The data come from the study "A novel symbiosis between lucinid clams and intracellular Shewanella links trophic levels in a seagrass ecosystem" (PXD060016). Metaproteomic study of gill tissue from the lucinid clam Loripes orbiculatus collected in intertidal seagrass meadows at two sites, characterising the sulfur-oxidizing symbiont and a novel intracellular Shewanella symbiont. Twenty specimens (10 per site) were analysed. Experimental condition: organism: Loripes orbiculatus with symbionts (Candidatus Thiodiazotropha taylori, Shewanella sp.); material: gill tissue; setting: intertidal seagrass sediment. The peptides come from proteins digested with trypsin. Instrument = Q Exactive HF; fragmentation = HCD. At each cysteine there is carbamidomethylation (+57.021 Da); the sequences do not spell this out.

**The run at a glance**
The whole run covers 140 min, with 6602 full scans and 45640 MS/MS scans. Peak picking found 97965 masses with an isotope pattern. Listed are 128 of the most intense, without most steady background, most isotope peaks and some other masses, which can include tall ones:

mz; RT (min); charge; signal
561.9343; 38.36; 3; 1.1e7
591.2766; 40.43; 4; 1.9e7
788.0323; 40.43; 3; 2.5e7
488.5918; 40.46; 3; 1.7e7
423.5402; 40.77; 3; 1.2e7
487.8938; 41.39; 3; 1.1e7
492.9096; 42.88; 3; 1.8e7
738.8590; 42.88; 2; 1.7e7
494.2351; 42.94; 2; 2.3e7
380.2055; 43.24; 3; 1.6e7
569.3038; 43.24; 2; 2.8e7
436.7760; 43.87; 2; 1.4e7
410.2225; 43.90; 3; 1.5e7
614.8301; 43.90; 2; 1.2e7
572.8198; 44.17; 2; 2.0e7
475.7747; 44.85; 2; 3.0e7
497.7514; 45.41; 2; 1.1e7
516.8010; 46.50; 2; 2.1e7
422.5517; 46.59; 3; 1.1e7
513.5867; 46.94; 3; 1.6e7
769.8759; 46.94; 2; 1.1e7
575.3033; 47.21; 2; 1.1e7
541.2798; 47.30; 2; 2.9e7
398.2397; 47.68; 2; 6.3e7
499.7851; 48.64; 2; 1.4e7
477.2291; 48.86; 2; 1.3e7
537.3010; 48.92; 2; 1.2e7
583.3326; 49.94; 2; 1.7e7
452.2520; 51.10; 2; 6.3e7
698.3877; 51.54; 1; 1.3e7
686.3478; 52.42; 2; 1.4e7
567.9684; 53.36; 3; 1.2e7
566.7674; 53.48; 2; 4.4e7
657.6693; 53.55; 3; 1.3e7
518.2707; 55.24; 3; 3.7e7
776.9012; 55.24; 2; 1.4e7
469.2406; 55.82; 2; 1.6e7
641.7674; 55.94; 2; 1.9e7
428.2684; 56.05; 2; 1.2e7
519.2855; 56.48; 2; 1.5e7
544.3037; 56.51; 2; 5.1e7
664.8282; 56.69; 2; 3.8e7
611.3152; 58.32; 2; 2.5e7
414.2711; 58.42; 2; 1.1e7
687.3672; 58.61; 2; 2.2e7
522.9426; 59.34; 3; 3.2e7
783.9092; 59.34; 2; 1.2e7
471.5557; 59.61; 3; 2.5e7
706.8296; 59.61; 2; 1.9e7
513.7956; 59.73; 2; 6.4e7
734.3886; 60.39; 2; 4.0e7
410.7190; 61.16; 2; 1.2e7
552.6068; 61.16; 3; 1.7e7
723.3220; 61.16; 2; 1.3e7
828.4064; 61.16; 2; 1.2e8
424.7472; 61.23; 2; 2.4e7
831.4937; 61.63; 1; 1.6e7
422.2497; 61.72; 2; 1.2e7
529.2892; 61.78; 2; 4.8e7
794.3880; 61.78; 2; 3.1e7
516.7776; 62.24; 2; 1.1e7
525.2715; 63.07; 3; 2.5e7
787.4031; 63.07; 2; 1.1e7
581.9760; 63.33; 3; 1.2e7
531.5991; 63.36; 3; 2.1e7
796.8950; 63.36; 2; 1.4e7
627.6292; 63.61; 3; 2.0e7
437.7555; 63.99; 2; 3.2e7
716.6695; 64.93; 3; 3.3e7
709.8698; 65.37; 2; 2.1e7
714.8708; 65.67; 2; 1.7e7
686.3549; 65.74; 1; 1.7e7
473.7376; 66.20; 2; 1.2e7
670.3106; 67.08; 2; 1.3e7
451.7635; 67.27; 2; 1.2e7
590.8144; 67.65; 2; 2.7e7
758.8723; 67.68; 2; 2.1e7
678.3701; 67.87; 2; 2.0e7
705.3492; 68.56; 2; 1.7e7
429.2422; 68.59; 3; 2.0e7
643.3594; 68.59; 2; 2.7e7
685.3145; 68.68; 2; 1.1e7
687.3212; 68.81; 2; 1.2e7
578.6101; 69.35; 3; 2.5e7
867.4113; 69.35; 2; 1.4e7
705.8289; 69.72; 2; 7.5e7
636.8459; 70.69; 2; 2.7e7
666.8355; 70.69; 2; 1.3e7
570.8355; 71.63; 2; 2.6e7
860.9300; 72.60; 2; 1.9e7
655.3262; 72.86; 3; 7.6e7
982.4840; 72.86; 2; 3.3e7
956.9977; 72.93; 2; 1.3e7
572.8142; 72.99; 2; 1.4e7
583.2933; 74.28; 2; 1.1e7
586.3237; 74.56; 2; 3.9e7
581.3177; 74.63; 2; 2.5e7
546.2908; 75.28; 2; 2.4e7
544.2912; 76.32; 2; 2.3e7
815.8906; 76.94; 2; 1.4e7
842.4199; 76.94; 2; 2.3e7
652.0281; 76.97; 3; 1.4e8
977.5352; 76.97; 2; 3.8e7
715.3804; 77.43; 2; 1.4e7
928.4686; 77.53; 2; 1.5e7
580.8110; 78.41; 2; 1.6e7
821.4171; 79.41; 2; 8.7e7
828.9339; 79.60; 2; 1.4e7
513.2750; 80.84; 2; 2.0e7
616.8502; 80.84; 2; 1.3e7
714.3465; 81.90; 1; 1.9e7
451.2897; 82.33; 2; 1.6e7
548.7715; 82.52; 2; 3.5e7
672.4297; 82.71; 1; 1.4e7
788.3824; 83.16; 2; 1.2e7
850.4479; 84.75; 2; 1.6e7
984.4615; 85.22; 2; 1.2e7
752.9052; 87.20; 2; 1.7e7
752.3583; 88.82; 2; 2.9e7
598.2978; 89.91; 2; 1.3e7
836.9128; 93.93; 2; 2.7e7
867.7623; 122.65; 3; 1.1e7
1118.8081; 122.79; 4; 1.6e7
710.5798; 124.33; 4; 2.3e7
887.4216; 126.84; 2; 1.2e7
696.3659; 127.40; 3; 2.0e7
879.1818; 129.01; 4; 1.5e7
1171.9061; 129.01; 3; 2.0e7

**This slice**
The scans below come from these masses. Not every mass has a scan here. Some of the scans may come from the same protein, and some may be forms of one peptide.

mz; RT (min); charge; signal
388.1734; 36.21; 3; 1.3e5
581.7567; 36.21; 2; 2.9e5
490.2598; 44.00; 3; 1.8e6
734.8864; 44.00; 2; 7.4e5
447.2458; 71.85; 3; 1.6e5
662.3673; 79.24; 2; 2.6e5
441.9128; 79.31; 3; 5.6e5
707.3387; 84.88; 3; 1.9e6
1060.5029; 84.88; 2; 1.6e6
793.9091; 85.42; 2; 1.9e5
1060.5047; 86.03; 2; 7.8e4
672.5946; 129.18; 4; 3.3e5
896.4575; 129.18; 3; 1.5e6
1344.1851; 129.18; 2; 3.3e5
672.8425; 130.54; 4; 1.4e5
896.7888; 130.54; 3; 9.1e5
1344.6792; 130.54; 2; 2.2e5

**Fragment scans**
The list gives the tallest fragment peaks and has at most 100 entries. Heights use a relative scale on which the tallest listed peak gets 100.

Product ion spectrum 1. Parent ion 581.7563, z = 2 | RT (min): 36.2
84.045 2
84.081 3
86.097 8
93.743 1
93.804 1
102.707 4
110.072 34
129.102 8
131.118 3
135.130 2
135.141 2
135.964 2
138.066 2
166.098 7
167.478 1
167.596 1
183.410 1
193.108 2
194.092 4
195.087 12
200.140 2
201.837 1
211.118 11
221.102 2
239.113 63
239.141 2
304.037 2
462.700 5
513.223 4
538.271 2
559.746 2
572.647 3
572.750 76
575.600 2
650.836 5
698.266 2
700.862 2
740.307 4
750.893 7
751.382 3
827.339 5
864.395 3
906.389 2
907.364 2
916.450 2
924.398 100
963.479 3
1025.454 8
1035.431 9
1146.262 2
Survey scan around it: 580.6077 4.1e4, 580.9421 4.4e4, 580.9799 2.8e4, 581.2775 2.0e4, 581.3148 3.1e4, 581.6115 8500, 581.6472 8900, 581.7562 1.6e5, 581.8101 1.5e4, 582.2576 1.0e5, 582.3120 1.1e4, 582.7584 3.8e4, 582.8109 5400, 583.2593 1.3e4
Labelled peaks:
* 740.31 = y7
* 827.34 = y8
* 924.40 = y9
* 462.70 = y9^2
* 513.22 = y10^2
* 239.11 = b2
* 906.39 = y9-H2O
* 907.36 = y9-NH3
* 221.10 = b2-H2O
* 211.12 = a2
* 572.75 = precursor-H2O^2
* 110.07 = imm. H
Call: HTPSGGFGSCR [0.90]
Source protein: Pyrophosphate--fructose 6-phosphate 1-phosphotransferase (pfp, A0A9E4U2I7, Candidatus Thiodiazotropha)

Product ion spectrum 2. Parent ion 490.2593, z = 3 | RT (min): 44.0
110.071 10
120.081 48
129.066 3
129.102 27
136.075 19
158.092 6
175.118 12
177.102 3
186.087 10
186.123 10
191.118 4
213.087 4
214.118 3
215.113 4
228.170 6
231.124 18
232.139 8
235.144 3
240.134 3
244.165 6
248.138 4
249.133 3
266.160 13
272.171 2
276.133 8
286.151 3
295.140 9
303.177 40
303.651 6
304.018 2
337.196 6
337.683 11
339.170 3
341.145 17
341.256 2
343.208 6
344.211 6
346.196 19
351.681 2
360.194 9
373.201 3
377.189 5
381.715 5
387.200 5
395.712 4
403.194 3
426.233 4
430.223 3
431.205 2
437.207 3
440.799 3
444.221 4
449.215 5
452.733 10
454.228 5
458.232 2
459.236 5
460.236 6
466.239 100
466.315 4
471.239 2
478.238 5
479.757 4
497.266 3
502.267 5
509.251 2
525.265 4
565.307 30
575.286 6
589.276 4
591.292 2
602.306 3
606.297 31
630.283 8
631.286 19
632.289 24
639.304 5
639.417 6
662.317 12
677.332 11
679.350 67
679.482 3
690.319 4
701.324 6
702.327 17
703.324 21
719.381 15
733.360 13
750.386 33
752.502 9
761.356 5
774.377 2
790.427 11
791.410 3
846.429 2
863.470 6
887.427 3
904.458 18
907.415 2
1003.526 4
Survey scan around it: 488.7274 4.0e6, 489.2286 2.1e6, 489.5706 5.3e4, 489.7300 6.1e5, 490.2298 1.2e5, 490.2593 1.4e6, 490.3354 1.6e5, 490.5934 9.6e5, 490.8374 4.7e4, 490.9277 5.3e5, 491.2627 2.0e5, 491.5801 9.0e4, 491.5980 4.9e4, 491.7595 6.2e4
Labelled peaks:
* 175.12 = y1
* 232.14 = y2
* 303.18 = y3
* 466.24 = y4
* 565.31 = y5
* 679.35 = y6
* 750.39 = y7
* 863.47 = y8
* 602.31 = y11^2
* 266.16 = b2
* 478.24 = b4
* 606.30 = b5
* 303.65 = b5^2
* 719.38 = b6
* 360.19 = b6^2
* 395.71 = b7^2
* 904.46 = b8
* 452.73 = b8^2
* 1003.53 = b9
* 502.27 = b9^2
* 158.09 = y1-NH3
* 215.11 = y2-NH3
* 286.15 = y3-NH3
* 449.22 = y4-NH3
* 662.32 = y6-NH3
* 733.36 = y7-NH3
* 249.13 = b2-NH3
* 589.28 = b5-NH3
* 295.14 = b5-NH3^2
* 351.68 = b6-NH3^2
* 387.20 = b7-NH3^2
* 887.43 = b8-NH3
* 444.22 = b8-NH3^2
* 575.29 = b10-NH3^2
* 129.07 = internal-AG
* 186.09 = internal-AN
* 186.12 = internal-NV-CO
* 213.09 = internal-PD
* 214.12 = internal-NV
* 341.15 = internal-PDQ
* 454.23 = internal-PDQI
* 525.27 = internal-PDQIA
* 639.30 = internal-PDQIAN
* 110.07 = imm. H
* 136.08 = imm. Y
Call: KHPDQIANVYAGR [0.99]
Source protein: Pyrophosphate--fructose 6-phosphate 1-phosphotransferase (pfp, A0A9E4U2I7, Candidatus Thiodiazotropha)

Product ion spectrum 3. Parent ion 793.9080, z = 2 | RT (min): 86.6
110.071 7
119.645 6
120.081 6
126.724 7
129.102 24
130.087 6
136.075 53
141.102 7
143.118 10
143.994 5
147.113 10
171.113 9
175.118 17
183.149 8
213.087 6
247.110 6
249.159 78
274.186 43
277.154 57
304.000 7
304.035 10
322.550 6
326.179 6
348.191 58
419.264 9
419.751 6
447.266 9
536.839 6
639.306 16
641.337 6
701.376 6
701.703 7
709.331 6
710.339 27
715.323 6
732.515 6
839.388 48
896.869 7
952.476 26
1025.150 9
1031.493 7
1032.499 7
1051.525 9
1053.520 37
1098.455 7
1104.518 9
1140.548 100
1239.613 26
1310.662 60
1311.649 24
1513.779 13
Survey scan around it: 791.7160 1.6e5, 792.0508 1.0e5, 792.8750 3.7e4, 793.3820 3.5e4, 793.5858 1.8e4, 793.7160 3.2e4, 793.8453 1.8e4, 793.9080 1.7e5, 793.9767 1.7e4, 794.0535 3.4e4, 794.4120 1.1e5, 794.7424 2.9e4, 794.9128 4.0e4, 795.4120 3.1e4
Labelled peaks:
* 175.12 = y1
* 274.19 = y2
* 639.31 = y5
* 710.34 = y6
* 839.39 = y7
* 952.48 = y8
* 1053.52 = y9
* 1140.55 = y10
* 1239.61 = y11
* 1310.66 = y12
* 277.15 = b2
* 348.19 = b3
* 447.27 = b4
* 249.16 = a2
* 419.26 = a4
* 143.12 = internal-AV-CO
* 171.11 = internal-AV
* 136.08 = imm. Y
Call: YIAVSTLEASYDVR [0.99]
Source protein: Pyrophosphate--fructose 6-phosphate 1-phosphotransferase (pfp, A0A9E4U2I7, Candidatus Thiodiazotropha)

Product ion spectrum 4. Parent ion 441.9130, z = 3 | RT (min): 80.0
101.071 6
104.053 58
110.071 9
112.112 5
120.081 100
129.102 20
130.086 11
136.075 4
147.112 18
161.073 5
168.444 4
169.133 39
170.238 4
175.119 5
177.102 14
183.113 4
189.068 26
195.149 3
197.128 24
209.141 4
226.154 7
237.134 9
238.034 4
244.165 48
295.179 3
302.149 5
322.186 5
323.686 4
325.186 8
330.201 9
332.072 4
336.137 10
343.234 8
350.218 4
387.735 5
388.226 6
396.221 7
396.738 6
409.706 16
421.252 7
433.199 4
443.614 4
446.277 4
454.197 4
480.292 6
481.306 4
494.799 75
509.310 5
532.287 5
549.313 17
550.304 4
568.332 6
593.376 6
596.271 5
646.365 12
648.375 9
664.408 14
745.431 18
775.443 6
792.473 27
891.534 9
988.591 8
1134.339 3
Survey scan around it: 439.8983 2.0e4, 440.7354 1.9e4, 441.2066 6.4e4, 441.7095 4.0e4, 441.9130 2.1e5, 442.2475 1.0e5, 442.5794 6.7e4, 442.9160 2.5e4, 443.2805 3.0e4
Labelled peaks:
* 147.11 = y1
* 244.17 = y2
* 343.23 = y3
* 480.29 = y4
* 593.38 = y5
* 664.41 = y6
* 792.47 = y7
* 396.74 = y7^2
* 891.53 = y8
* 446.28 = y8^2
* 988.59 = y9
* 494.80 = y9^2
* 330.20 = y9^3
* 568.33 = y10^2
* 189.07 = b2
* 336.14 = b3
* 129.10 = y1-H2O
* 130.09 = y1-NH3
* 226.15 = y2-H2O
* 775.44 = y7-NH3
* 388.23 = y7-NH3^2
* 161.07 = a2
* 169.13 = internal-PV-CO
* 197.13 = internal-PV
* 209.14 = internal-HV-CO
* 237.13 = internal-HV
* 302.15 = internal-GFP
* 322.19 = internal-AIH
* 325.19 = internal-PVQ
* 350.22 = internal-IHV
* 396.22 = internal-PVQA
* 421.25 = internal-AIHV
* 509.31 = internal-PVQAI
* 646.37 = internal-PVQAIH
* 101.07 = imm. Q
* 104.05 = imm. M
* 110.07 = imm. H
* 120.08 = imm. F
Call: MGFPVQAIHVPK [0.99]
Source protein: Pyrophosphate--fructose 6-phosphate 1-phosphotransferase (pfp, A0A9E4U2I7, Candidatus Thiodiazotropha)

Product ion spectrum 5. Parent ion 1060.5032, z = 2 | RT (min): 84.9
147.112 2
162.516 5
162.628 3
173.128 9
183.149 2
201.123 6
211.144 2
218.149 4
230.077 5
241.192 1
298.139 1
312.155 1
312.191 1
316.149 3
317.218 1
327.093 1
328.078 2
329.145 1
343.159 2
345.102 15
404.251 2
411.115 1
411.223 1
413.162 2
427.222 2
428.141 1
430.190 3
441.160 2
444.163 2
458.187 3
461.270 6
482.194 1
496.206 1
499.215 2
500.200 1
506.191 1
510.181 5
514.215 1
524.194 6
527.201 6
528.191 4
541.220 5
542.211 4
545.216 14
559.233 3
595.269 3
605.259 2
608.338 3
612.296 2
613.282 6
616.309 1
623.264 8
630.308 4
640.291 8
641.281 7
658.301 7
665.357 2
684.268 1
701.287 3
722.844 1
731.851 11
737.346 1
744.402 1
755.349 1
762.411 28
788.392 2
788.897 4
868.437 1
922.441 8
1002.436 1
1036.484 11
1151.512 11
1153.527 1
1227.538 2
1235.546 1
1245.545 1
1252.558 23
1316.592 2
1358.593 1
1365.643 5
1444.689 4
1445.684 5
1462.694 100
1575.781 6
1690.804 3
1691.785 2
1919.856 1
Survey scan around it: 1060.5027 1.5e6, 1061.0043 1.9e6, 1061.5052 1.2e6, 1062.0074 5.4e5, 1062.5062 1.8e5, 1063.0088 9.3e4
Labelled peaks:
* 147.11 = y1
* 218.15 = y2
* 317.22 = y3
* 404.25 = y4
* 461.27 = y5
* 608.34 = y6
* 665.36 = y7
* 762.41 = y8
* 922.44 = y9
* 1036.48 = y10
* 1151.51 = y11
* 1252.56 = y12
* 1365.64 = y13
* 1462.69 = y14
* 731.85 = y14^2
* 1575.78 = y15
* 788.39 = y15^2
* 1690.80 = y16
* 201.12 = b2
* 316.15 = b3
* 430.19 = b4
* 545.22 = b5
* 658.30 = b6
* 755.35 = b7
* 868.44 = b8
* 1358.59 = b12
* 744.40 = y8-H2O
* 1444.69 = y14-H2O
* 722.84 = y14-H2O^2
* 298.14 = b3-H2O
* 413.16 = b4-NH3
* 528.19 = b5-NH3
* 640.29 = b6-H2O
* 641.28 = b6-NH3
* 737.35 = b7-H2O
* 173.13 = a2
* 630.31 = a6
* 183.15 = internal-LP-CO
* 211.14 = internal-LP
* 230.08 = internal-DN
* 312.19 = internal-PIT
* 329.15 = internal-VDN
* 343.16 = internal-NDL
* 345.10 = internal-DND
* 458.19 = internal-DNDL
* 701.29 = internal-PITDNC
* 788.90 = y15^2 13C
* 1445.68 = y14-H2O 13C
Call: TVDNDLPITDNCPGFGSVAK [0.99]
Source protein: Pyrophosphate--fructose 6-phosphate 1-phosphotransferase (pfp, A0A9E4U2I7, Candidatus Thiodiazotropha)

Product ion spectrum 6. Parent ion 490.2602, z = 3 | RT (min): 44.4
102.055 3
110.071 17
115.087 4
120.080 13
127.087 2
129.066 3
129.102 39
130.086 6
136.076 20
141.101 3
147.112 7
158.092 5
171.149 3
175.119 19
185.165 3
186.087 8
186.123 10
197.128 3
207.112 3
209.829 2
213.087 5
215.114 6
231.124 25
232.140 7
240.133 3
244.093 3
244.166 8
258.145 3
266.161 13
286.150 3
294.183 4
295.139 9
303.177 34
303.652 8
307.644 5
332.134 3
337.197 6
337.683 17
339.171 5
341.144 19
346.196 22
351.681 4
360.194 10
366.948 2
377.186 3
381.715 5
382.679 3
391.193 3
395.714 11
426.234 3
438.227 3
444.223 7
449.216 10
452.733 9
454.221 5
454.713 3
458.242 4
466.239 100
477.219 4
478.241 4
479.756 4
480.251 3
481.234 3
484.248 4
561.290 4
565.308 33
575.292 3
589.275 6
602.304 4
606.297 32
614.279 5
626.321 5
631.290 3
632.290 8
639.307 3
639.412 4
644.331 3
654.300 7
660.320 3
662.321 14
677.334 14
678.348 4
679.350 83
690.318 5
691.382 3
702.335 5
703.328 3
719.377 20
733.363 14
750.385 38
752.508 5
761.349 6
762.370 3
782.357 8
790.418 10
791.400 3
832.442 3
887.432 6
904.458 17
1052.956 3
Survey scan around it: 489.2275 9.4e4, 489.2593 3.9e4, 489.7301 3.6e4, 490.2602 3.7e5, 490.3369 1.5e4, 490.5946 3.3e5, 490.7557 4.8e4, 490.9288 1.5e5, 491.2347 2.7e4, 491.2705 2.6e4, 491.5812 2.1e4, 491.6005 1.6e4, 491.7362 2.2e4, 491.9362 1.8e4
The same precursor as scan 2 and at about the same time. Shared peaks include that scan's y1, y2, y3, y4, y5, y6, y7 and y11^2.
Labelled peaks:
* 175.12 = y1
* 232.14 = y2
* 303.18 = y3
* 466.24 = y4
* 565.31 = y5
* 679.35 = y6
* 750.39 = y7
* 602.30 = y11^2
* 266.16 = b2
* 478.24 = b4
* 606.30 = b5
* 303.65 = b5^2
* 719.38 = b6
* 360.19 = b6^2
* 790.42 = b7
* 395.71 = b7^2
* 904.46 = b8
* 452.73 = b8^2
* 158.09 = y1-NH3
* 215.11 = y2-NH3
* 286.15 = y3-NH3
* 449.22 = y4-NH3
* 662.32 = y6-NH3
* 733.36 = y7-NH3
* 589.28 = b5-NH3
* 295.14 = b5-NH3^2
* 351.68 = b6-NH3^2
* 887.43 = b8-NH3
* 444.22 = b8-NH3^2
* 575.29 = b10-NH3^2
* 691.38 = a6
* 484.25 = precursor-H2O^3
* 129.07 = internal-AG
* 186.09 = internal-AN
* 213.09 = internal-PD
* 244.09 = internal-DQ
* 341.14 = internal-PDQ
* 639.31 = internal-PDQIAN
* 110.07 = imm. H
* 136.08 = imm. Y
Call: KHPDQIANVYAGR [0.99]
Source protein: Pyrophosphate--fructose 6-phosphate 1-phosphotransferase (pfp, A0A9E4U2I7, Candidatus Thiodiazotropha)

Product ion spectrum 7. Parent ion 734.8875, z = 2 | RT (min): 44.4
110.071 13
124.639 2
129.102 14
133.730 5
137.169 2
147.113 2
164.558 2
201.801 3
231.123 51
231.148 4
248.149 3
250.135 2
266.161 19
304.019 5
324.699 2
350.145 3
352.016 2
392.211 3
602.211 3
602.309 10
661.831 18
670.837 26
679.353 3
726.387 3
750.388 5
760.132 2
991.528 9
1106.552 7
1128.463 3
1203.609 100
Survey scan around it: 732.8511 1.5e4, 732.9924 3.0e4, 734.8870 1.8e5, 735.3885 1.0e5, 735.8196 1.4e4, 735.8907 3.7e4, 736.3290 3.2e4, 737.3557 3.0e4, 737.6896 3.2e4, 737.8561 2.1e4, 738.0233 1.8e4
Same neutral mass as scan 6, in a different charge state and at about the same time. The peaks in common include that scan's b2, y6, y7 and y11^2.
Labelled peaks:
* 679.35 = y6
* 750.39 = y7
* 991.53 = y9
* 1106.55 = y10
* 1203.61 = y11
* 602.31 = y11^2
* 670.84 = y12^2
* 266.16 = b2
* 661.83 = y12-H2O^2
* 248.15 = b2-H2O
* 350.15 = internal-HPD
* 110.07 = imm. H
Call: KHPDQIANVYAGR [0.99]
Source protein: Pyrophosphate--fructose 6-phosphate 1-phosphotransferase (pfp, A0A9E4U2I7, Candidatus Thiodiazotropha)

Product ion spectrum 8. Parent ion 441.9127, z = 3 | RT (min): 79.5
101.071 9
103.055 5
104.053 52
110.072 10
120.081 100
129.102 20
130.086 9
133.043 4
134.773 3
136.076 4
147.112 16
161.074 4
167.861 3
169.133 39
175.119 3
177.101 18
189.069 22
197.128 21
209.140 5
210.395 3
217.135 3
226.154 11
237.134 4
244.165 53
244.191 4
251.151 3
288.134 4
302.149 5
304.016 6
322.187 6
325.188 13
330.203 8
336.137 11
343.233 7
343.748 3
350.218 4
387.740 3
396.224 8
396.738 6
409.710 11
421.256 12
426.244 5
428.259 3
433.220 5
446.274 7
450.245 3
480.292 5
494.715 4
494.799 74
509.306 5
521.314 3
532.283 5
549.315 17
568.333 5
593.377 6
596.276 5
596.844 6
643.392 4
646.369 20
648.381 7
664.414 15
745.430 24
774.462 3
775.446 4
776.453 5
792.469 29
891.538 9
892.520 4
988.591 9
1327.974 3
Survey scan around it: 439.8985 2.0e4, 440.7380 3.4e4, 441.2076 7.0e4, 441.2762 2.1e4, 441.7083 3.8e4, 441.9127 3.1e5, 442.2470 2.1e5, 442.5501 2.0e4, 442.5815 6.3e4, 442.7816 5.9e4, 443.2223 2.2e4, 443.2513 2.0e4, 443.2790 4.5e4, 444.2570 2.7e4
Same precursor as scan 4 and at about the same time. Shared peaks include that scan's y7, y7^2, y8, y8^2, y9, y9^2, y9^3 and y10^2.
Labelled peaks:
* 147.11 = y1
* 244.17 = y2
* 343.23 = y3
* 480.29 = y4
* 593.38 = y5
* 664.41 = y6
* 792.47 = y7
* 396.74 = y7^2
* 891.54 = y8
* 446.27 = y8^2
* 988.59 = y9
* 494.80 = y9^2
* 330.20 = y9^3
* 568.33 = y10^2
* 596.84 = y11^2
* 189.07 = b2
* 336.14 = b3
* 129.10 = y1-H2O
* 130.09 = y1-NH3
* 226.15 = y2-H2O
* 775.45 = y7-NH3
* 161.07 = a2
* 169.13 = internal-PV-CO
* 197.13 = internal-PV
* 209.14 = internal-HV-CO
* 237.13 = internal-HV
* 251.15 = internal-IH
* 302.15 = internal-GFP
* 322.19 = internal-AIH
* 325.19 = internal-PVQ
* 350.22 = internal-IHV
* 396.22 = internal-PVQA
* 421.26 = internal-AIHV
* 450.25 = internal-QAIH
* 509.31 = internal-PVQAI
* 646.37 = internal-PVQAIH
* 101.07 = imm. Q
* 104.05 = imm. M
* 110.07 = imm. H
* 120.08 = imm. F
Call: MGFPVQAIHVPK [0.99]
Source protein: Pyrophosphate--fructose 6-phosphate 1-phosphotransferase (pfp, A0A9E4U2I7, Candidatus Thiodiazotropha)

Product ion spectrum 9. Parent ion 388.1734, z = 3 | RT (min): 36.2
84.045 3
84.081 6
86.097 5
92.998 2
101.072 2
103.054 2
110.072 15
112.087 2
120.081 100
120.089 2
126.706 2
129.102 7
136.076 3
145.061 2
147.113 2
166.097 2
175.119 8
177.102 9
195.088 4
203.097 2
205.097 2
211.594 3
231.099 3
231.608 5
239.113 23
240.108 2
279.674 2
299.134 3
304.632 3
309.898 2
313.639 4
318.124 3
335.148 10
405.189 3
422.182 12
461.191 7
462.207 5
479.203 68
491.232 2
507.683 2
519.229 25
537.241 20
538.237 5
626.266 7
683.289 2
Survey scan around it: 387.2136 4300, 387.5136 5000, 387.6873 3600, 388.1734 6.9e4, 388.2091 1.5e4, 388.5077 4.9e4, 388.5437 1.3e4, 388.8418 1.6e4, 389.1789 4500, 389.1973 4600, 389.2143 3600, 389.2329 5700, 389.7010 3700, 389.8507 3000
Labelled peaks:
* 175.12 = y1
* 335.15 = y2
* 422.18 = y3
* 211.59 = y3^2
* 479.20 = y4
* 240.11 = y4^2
* 626.27 = y5
* 313.64 = y5^2
* 683.29 = y6
* 239.11 = b2
* 537.24 = b6
* 318.12 = y2-NH3
* 461.19 = y4-H2O
* 231.10 = y4-H2O^2
* 304.63 = y5-H2O^2
* 405.19 = b4-H2O
* 203.10 = b4-H2O^2
* 462.21 = b5-H2O
* 231.61 = b5-H2O^2
* 519.23 = b6-H2O
* 145.06 = internal-SG
* 177.10 = internal-GF-CO
* 205.10 = internal-GF
* 299.13 = internal-PSGG
* 110.07 = imm. H
* 112.09 = imm. R-NH3
* 120.08 = imm. F
Call: HTPSGGFGSCR [0.99]
Source protein: Pyrophosphate--fructose 6-phosphate 1-phosphotransferase (pfp, A0A9E4U2I7, Candidatus Thiodiazotropha)

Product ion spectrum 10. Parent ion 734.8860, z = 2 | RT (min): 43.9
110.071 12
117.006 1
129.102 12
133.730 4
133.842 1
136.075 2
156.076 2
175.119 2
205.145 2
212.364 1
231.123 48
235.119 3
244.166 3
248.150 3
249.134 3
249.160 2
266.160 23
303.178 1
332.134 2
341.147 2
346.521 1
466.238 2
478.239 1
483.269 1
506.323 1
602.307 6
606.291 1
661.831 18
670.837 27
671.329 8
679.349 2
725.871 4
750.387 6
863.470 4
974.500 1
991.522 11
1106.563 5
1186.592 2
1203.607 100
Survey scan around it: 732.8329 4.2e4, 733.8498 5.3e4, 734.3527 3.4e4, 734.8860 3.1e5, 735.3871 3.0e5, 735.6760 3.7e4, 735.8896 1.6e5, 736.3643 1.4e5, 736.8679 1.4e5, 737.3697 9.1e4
Same neutral mass as scan 6, in a different charge state and at about the same time. Recurring here: scan 6's b4, b5, y1, y3, y4, y6, y7 and y11^2.
Labelled peaks:
* 175.12 = y1
* 303.18 = y3
* 466.24 = y4
* 679.35 = y6
* 750.39 = y7
* 863.47 = y8
* 991.52 = y9
* 1106.56 = y10
* 1203.61 = y11
* 602.31 = y11^2
* 670.84 = y12^2
* 266.16 = b2
* 478.24 = b4
* 606.29 = b5
* 974.50 = y9-NH3
* 661.83 = y12-H2O^2
* 248.15 = b2-H2O
* 249.13 = b2-NH3
* 725.87 = precursor-H2O^2
* 235.12 = internal-HP
* 110.07 = imm. H
* 136.08 = imm. Y
Call: KHPDQIANVYAGR [0.99]
Source protein: Pyrophosphate--fructose 6-phosphate 1-phosphotransferase (pfp, A0A9E4U2I7, Candidatus Thiodiazotropha)

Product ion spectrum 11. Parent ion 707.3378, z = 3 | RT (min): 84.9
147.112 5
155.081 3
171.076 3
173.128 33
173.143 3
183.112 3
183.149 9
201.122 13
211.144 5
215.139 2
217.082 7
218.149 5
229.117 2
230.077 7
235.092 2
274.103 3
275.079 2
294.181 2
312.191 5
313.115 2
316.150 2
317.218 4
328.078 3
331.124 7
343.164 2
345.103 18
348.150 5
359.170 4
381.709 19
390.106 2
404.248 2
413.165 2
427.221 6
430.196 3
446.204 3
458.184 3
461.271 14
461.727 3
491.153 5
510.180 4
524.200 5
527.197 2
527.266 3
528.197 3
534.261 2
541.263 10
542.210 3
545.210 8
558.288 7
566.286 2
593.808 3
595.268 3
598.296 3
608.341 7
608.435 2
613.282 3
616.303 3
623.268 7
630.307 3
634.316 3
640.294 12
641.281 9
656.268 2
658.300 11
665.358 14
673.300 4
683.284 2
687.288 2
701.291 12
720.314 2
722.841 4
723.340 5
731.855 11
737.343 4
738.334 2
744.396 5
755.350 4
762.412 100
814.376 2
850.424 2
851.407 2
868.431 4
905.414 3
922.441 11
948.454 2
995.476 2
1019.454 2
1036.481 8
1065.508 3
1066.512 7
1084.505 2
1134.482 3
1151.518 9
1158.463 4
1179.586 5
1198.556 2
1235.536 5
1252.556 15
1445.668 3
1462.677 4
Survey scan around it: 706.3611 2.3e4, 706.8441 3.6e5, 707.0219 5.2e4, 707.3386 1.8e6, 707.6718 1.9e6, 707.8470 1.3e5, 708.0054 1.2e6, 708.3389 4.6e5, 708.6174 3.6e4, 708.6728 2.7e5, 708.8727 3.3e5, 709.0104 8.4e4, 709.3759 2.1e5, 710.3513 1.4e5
Same neutral mass as scan 5, in a different charge state and at about the same time. The peaks in common include that scan's y7, y8, y9, y10, y11, y12, y14 and y14^2.
Labelled peaks:
* 147.11 = y1
* 218.15 = y2
* 317.22 = y3
* 404.25 = y4
* 461.27 = y5
* 608.34 = y6
* 665.36 = y7
* 762.41 = y8
* 381.71 = y8^2
* 922.44 = y9
* 461.73 = y9^2
* 1036.48 = y10
* 1151.52 = y11
* 1252.56 = y12
* 1462.68 = y14
* 731.86 = y14^2
* 201.12 = b2
* 316.15 = b3
* 430.20 = b4
* 545.21 = b5
* 658.30 = b6
* 755.35 = b7
* 868.43 = b8
* 1084.51 = b10
* 1198.56 = b11
* 744.40 = y8-H2O
* 905.41 = y9-NH3
* 1019.45 = y10-NH3
* 1134.48 = y11-NH3
* 1235.54 = y12-NH3
* 1445.67 = y14-NH3
* 722.84 = y14-H2O^2
* 723.34 = y14-NH3^2
* 183.11 = b2-H2O
* 413.17 = b4-NH3
* 528.20 = b5-NH3
* 640.29 = b6-H2O
* 641.28 = b6-NH3
* 737.34 = b7-H2O
* 738.33 = b7-NH3
* 850.42 = b8-H2O
* 851.41 = b8-NH3
* 1066.51 = b10-H2O
* 173.13 = a2
* 630.31 = a6
* 155.08 = internal-PG
* 183.15 = internal-LP-CO
* 211.14 = internal-LP
* 215.14 = internal-IT
* 217.08 = internal-TD
* 229.12 = internal-DL
* 230.08 = internal-DN
* 275.08 = internal-NC
* 294.18 = internal-PIT-H2O
* 312.19 = internal-PIT
* 313.12 = internal-TDN-H2O
* 331.12 = internal-TDN
* 345.10 = internal-DND
* 359.17 = internal-PGFG
* 390.11 = internal-DNC
* 446.20 = internal-PGFGS
* 458.18 = internal-DNDL
* 491.15 = internal-TDNC
* 541.26 = internal-PITDN
* 701.29 = internal-PITDNC
Call: TVDNDLPITDNCPGFGSVAK [0.99]
Source protein: Pyrophosphate--fructose 6-phosphate 1-phosphotransferase (pfp, A0A9E4U2I7, Candidatus Thiodiazotropha)

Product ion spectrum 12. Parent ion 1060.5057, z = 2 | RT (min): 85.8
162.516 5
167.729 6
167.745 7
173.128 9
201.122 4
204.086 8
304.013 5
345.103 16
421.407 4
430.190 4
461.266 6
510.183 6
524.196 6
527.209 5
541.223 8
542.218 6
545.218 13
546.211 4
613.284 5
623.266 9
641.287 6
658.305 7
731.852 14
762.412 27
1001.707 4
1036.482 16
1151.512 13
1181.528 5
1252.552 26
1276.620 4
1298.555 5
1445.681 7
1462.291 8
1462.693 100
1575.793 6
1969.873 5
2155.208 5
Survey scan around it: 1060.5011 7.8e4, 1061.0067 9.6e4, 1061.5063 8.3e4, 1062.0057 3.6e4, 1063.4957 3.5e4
Same precursor as scan 5. The peaks in common include that scan's y5, y8, y10, y11, y12, y14, y14^2 and y15.
Labelled peaks:
* 461.27 = y5
* 762.41 = y8
* 1036.48 = y10
* 1151.51 = y11
* 1252.55 = y12
* 1462.69 = y14
* 731.85 = y14^2
* 1575.79 = y15
* 201.12 = b2
* 430.19 = b4
* 545.22 = b5
* 658.31 = b6
* 1445.68 = y14-NH3
* 527.21 = b5-H2O
* 1181.53 = b11-NH3
* 173.13 = a2
* 345.10 = internal-DND
Call: TVDNDLPITDNCPGFGSVAK [0.90]
Source protein: Pyrophosphate--fructose 6-phosphate 1-phosphotransferase (pfp, A0A9E4U2I7, Candidatus Thiodiazotropha)

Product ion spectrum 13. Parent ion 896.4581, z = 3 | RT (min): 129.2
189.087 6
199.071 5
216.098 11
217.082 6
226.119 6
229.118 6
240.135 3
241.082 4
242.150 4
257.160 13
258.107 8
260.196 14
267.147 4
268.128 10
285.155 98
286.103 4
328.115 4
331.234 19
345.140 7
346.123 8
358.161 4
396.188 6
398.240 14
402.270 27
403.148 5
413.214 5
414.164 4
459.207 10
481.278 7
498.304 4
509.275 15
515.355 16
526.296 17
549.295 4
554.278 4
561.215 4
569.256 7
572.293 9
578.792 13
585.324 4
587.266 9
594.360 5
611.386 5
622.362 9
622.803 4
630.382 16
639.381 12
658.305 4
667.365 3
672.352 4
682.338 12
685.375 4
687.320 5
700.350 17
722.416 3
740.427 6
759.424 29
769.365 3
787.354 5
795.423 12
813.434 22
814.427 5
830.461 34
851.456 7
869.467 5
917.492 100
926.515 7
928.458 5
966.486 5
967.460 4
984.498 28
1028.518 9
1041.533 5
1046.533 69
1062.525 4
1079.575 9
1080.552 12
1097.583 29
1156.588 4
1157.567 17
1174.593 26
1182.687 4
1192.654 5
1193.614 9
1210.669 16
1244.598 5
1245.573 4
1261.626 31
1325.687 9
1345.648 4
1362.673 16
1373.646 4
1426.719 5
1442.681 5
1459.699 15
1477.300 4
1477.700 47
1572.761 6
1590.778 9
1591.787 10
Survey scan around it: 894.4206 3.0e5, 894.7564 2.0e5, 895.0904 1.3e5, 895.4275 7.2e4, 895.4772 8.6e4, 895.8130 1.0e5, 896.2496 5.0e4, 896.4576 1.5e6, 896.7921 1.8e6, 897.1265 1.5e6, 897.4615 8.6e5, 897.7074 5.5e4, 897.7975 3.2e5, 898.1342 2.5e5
Labelled peaks:
* 260.20 = y2
* 331.23 = y3
* 402.27 = y4
* 515.36 = y5
* 630.38 = y6
* 759.42 = y7
* 830.46 = y8
* 917.49 = y9
* 1046.53 = y10
* 1174.59 = y11
* 1261.63 = y12
* 1362.67 = y13
* 1477.70 = y14
* 1590.78 = y15
* 285.16 = b3
* 398.24 = b4
* 526.30 = b6
* 639.38 = b7
* 740.43 = b8
* 869.47 = b9
* 984.50 = b10
* 1097.58 = b11
* 1210.67 = b12
* 1325.69 = b13
* 813.43 = y8-NH3
* 1028.52 = y10-H2O
* 1156.59 = y11-H2O
* 1157.57 = y11-NH3
* 578.79 = y11-H2O^2
* 1244.60 = y12-NH3
* 622.80 = y12-NH3^2
* 1345.65 = y13-NH3
* 1459.70 = y14-H2O
* 1572.76 = y15-H2O
* 267.15 = b3-H2O
* 268.13 = b3-NH3
* 509.28 = b6-NH3
* 722.42 = b8-H2O
* 851.46 = b9-H2O
* 966.49 = b10-H2O
* 1079.58 = b11-H2O
* 1080.55 = b11-NH3
* 1192.65 = b12-H2O
* 257.16 = a3
* 498.30 = a6
* 611.39 = a7
* 189.09 = internal-TS
* 199.07 = internal-DT-H2O
* 216.10 = internal-SQ
* 217.08 = internal-DT
* 229.12 = internal-DL
* 242.15 = internal-IGA
* 258.11 = internal-QE
* 328.12 = internal-TED-H2O
* 345.14 = internal-SQE
* 346.12 = internal-TED
* 358.16 = internal-EDL
* 403.15 = internal-SAED
* 459.21 = internal-LTED
* 1591.79 = y15 13C
Call: NGIIGALTEDLIDTSQESAEDIAALK [0.99]
Source protein: Pyrophosphate--fructose 6-phosphate 1-phosphotransferase (pfp, A0A9E4U2I7, Candidatus Thiodiazotropha)

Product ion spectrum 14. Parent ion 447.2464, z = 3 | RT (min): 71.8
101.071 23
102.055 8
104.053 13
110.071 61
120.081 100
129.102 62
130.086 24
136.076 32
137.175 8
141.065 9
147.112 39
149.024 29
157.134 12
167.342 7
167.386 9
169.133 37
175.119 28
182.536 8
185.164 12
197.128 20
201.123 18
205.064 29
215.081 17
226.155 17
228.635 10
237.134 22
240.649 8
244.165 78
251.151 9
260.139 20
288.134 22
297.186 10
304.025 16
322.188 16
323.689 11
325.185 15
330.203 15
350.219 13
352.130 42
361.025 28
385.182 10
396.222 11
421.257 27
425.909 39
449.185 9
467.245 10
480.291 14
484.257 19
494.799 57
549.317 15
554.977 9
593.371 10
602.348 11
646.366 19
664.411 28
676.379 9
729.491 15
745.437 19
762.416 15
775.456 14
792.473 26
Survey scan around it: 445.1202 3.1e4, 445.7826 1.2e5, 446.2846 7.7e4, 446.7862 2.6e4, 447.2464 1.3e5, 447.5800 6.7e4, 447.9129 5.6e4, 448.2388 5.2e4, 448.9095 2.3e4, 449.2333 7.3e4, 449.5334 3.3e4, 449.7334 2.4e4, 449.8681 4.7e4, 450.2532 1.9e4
Compared with scan 4, this peptide measures about 16.00 Da heavier. The peaks in common include scan 4's y1, y2, y4, y5, y6, y7, y9^2 and y9^3. Shifted by that mass: scan 4's b2 to 205.06, b3 to 352.13.
Labelled peaks:
* 147.11 = y1
* 244.17 = y2
* 480.29 = y4
* 240.65 = y4^2
* 593.37 = y5
* 664.41 = y6
* 792.47 = y7
* 494.80 = y9^2
* 330.20 = y9^3
* 205.06 = b2
* 352.13 = b3
* 449.19 = b4
* 129.10 = y1-H2O
* 130.09 = y1-NH3
* 226.16 = y2-H2O
* 141.07 = b2-CH4SO
* 288.13 = b3-CH4SO
* 484.26 = b5-CH4SO
* 425.91 = precursor-CH4SO^3
* 169.13 = internal-PV-CO
* 197.13 = internal-PV
* 237.13 = internal-HV
* 251.15 = internal-IH
* 322.19 = internal-AIH
* 325.19 = internal-PVQ
* 350.22 = internal-IHV
* 396.22 = internal-PVQA
* 421.26 = internal-AIHV
* 646.37 = internal-PVQAIH
* 101.07 = imm. Q
* 104.05 = imm. M
* 110.07 = imm. H
* 120.08 = imm. F
Call: M(ox)GFPVQAIHVPK [0.99]
Source protein: Pyrophosphate--fructose 6-phosphate 1-phosphotransferase (pfp, A0A9E4U2I7, Candidatus Thiodiazotropha)

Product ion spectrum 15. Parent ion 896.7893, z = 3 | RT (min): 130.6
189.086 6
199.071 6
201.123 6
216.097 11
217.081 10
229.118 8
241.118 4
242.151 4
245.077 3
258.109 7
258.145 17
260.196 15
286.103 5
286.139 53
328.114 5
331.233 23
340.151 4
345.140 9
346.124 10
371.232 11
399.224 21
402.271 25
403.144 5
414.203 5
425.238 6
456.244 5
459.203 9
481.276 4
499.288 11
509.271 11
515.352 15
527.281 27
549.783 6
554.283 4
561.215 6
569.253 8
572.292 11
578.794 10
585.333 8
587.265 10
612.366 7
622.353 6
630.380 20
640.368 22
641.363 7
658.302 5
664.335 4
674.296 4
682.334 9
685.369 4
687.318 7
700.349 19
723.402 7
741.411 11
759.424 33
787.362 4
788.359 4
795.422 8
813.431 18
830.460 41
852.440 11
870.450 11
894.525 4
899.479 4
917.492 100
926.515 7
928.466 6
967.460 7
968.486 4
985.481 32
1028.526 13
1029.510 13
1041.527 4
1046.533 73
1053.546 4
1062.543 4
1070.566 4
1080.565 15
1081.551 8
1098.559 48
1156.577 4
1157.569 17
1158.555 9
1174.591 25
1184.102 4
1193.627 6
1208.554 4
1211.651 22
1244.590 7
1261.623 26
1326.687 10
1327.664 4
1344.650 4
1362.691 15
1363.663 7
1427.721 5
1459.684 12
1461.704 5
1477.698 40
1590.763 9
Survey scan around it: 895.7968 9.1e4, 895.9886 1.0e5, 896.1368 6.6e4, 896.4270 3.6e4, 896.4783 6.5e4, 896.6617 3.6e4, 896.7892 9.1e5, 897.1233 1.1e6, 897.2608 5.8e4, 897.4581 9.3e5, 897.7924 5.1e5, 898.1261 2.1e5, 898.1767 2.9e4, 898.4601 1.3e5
Against scan 13, the neutral mass is about 0.99 Da heavier. The peaks in common include that scan's y6, y7, y8, y9, y10, y11, y12 and y14. Shifted by that mass: scan 13's b4 to 399.22, b6 to 527.28, b7 to 640.37, b8 to 741.41, b9 to 870.45.
Labelled peaks:
* 260.20 = y2
* 331.23 = y3
* 402.27 = y4
* 515.35 = y5
* 630.38 = y6
* 759.42 = y7
* 830.46 = y8
* 917.49 = y9
* 1046.53 = y10
* 1174.59 = y11
* 1261.62 = y12
* 1477.70 = y14
* 852.44 = y16^2
* 286.14 = b3
* 399.22 = b4
* 456.24 = b5
* 527.28 = b6
* 640.37 = b7
* 741.41 = b8
* 870.45 = b9
* 985.48 = b10
* 1098.56 = b11
* 1211.65 = b12
* 1326.69 = b13
* 1427.72 = b14
* 612.37 = y6-H2O
* 813.43 = y8-NH3
* 899.48 = y9-H2O
* 1028.53 = y10-H2O
* 1029.51 = y10-NH3
* 1156.58 = y11-H2O
* 1157.57 = y11-NH3
* 578.79 = y11-H2O^2
* 1244.59 = y12-NH3
* 1344.65 = y13-H2O
* 1459.68 = y14-H2O
* 509.27 = b6-H2O
* 622.35 = b7-H2O
* 723.40 = b8-H2O
* 1193.63 = b12-H2O
* 258.15 = a3
* 499.29 = a6
* 1070.57 = a11
* 189.09 = internal-TS
* 199.07 = internal-DT-H2O
* 201.12 = internal-DL-CO
* 216.10 = internal-SQ
* 217.08 = internal-DT
* 229.12 = internal-DL
* 242.15 = internal-IGA
* 245.08 = internal-ED
* 258.11 = internal-QE
* 328.11 = internal-TED-H2O
* 345.14 = internal-SQE
* 346.12 = internal-TED
* 403.14 = internal-SAED
Call: N(deam)GIIGALTEDLIDTSQESAEDIAALK [0.99]
Source protein: Pyrophosphate--fructose 6-phosphate 1-phosphotransferase (pfp, A0A9E4U2I7, Candidatus Thiodiazotropha)

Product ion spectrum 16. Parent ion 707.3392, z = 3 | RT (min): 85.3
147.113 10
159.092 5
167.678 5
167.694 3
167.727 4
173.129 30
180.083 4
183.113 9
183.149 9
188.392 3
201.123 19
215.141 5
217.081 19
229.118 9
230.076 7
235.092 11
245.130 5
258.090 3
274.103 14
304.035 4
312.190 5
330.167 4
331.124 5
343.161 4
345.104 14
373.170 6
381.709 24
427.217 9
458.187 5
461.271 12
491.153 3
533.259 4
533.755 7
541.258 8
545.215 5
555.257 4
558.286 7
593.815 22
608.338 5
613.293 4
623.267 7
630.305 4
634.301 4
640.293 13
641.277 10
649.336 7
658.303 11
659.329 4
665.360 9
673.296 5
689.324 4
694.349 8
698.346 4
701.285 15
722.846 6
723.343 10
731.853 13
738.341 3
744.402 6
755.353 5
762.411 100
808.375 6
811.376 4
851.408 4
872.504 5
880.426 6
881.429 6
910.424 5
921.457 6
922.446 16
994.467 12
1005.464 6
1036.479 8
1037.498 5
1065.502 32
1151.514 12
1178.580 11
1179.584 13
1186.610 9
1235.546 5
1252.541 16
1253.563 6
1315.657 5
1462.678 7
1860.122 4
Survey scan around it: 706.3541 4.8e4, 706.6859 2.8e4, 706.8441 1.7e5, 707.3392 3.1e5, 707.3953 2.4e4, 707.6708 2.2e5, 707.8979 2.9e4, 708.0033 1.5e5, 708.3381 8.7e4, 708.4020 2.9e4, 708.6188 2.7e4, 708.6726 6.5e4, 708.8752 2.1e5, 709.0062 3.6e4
Same neutral mass as scan 12, in a different charge state. Recurring here: scan 12's b6, y5, y8, y10, y11, y12, y14 and y14^2.
Labelled peaks:
* 147.11 = y1
* 461.27 = y5
* 608.34 = y6
* 665.36 = y7
* 762.41 = y8
* 381.71 = y8^2
* 922.45 = y9
* 1036.48 = y10
* 1151.51 = y11
* 1252.54 = y12
* 1462.68 = y14
* 731.85 = y14^2
* 201.12 = b2
* 545.22 = b5
* 658.30 = b6
* 755.35 = b7
* 744.40 = y8-H2O
* 1235.55 = y12-NH3
* 722.85 = y14-H2O^2
* 723.34 = y14-NH3^2
* 183.11 = b2-H2O
* 640.29 = b6-H2O
* 641.28 = b6-NH3
* 851.41 = b8-NH3
* 173.13 = a2
* 630.31 = a6
* 217.08 = internal-TD
* 229.12 = internal-DL
* 230.08 = internal-DN
* 258.09 = internal-CP
* 312.19 = internal-PIT
* 330.17 = internal-ITD
* 331.12 = internal-TDN
* 343.16 = internal-NDL
* 345.10 = internal-DND
* 427.22 = internal-PITD
* 458.19 = internal-DNDL
* 491.15 = internal-TDNC
* 541.26 = internal-PITDN
* 701.29 = internal-PITDNC
Call: TVDNDLPITDNCPGFGSVAK [0.99]
Source protein: Pyrophosphate--fructose 6-phosphate 1-phosphotransferase (pfp, A0A9E4U2I7, Candidatus Thiodiazotropha)

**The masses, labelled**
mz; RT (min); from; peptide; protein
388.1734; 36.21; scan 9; HTPSGGFGSCR; pfp
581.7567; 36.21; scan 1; HTPSGGFGSCR; pfp
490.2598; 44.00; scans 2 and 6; KHPDQIANVYAGR; pfp
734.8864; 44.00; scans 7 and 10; KHPDQIANVYAGR; pfp
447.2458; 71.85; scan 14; M(ox)GFPVQAIHVPK; pfp
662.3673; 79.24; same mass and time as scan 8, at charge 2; MGFPVQAIHVPK; pfp
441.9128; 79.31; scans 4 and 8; MGFPVQAIHVPK; pfp
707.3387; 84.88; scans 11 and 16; TVDNDLPITDNCPGFGSVAK; pfp
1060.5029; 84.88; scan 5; TVDNDLPITDNCPGFGSVAK; pfp
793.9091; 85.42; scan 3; YIAVSTLEASYDVR; pfp
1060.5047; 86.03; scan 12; TVDNDLPITDNCPGFGSVAK; pfp
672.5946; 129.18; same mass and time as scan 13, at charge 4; NGIIGALTEDLIDTSQESAEDIAALK; pfp
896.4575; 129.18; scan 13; NGIIGALTEDLIDTSQESAEDIAALK; pfp
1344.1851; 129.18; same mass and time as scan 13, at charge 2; NGIIGALTEDLIDTSQESAEDIAALK; pfp
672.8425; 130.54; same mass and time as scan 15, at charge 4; N(deam)GIIGALTEDLIDTSQESAEDIAALK; pfp
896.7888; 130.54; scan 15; N(deam)GIIGALTEDLIDTSQESAEDIAALK; pfp
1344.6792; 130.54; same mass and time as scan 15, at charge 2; N(deam)GIIGALTEDLIDTSQESAEDIAALK; pfp

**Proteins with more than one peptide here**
- Scans 1, 2, 3, 4, 5, 6, 7, 8, 9, 10, 11, 12, 13, 14, 15 and 16: 6 peptides of Pyrophosphate--fructose 6-phosphate 1-phosphotransferase (pfp, A0A9E4U2I7, Candidatus Thiodiazotropha). These scans cover residues 31-80 and 130-175 of its 418 residues.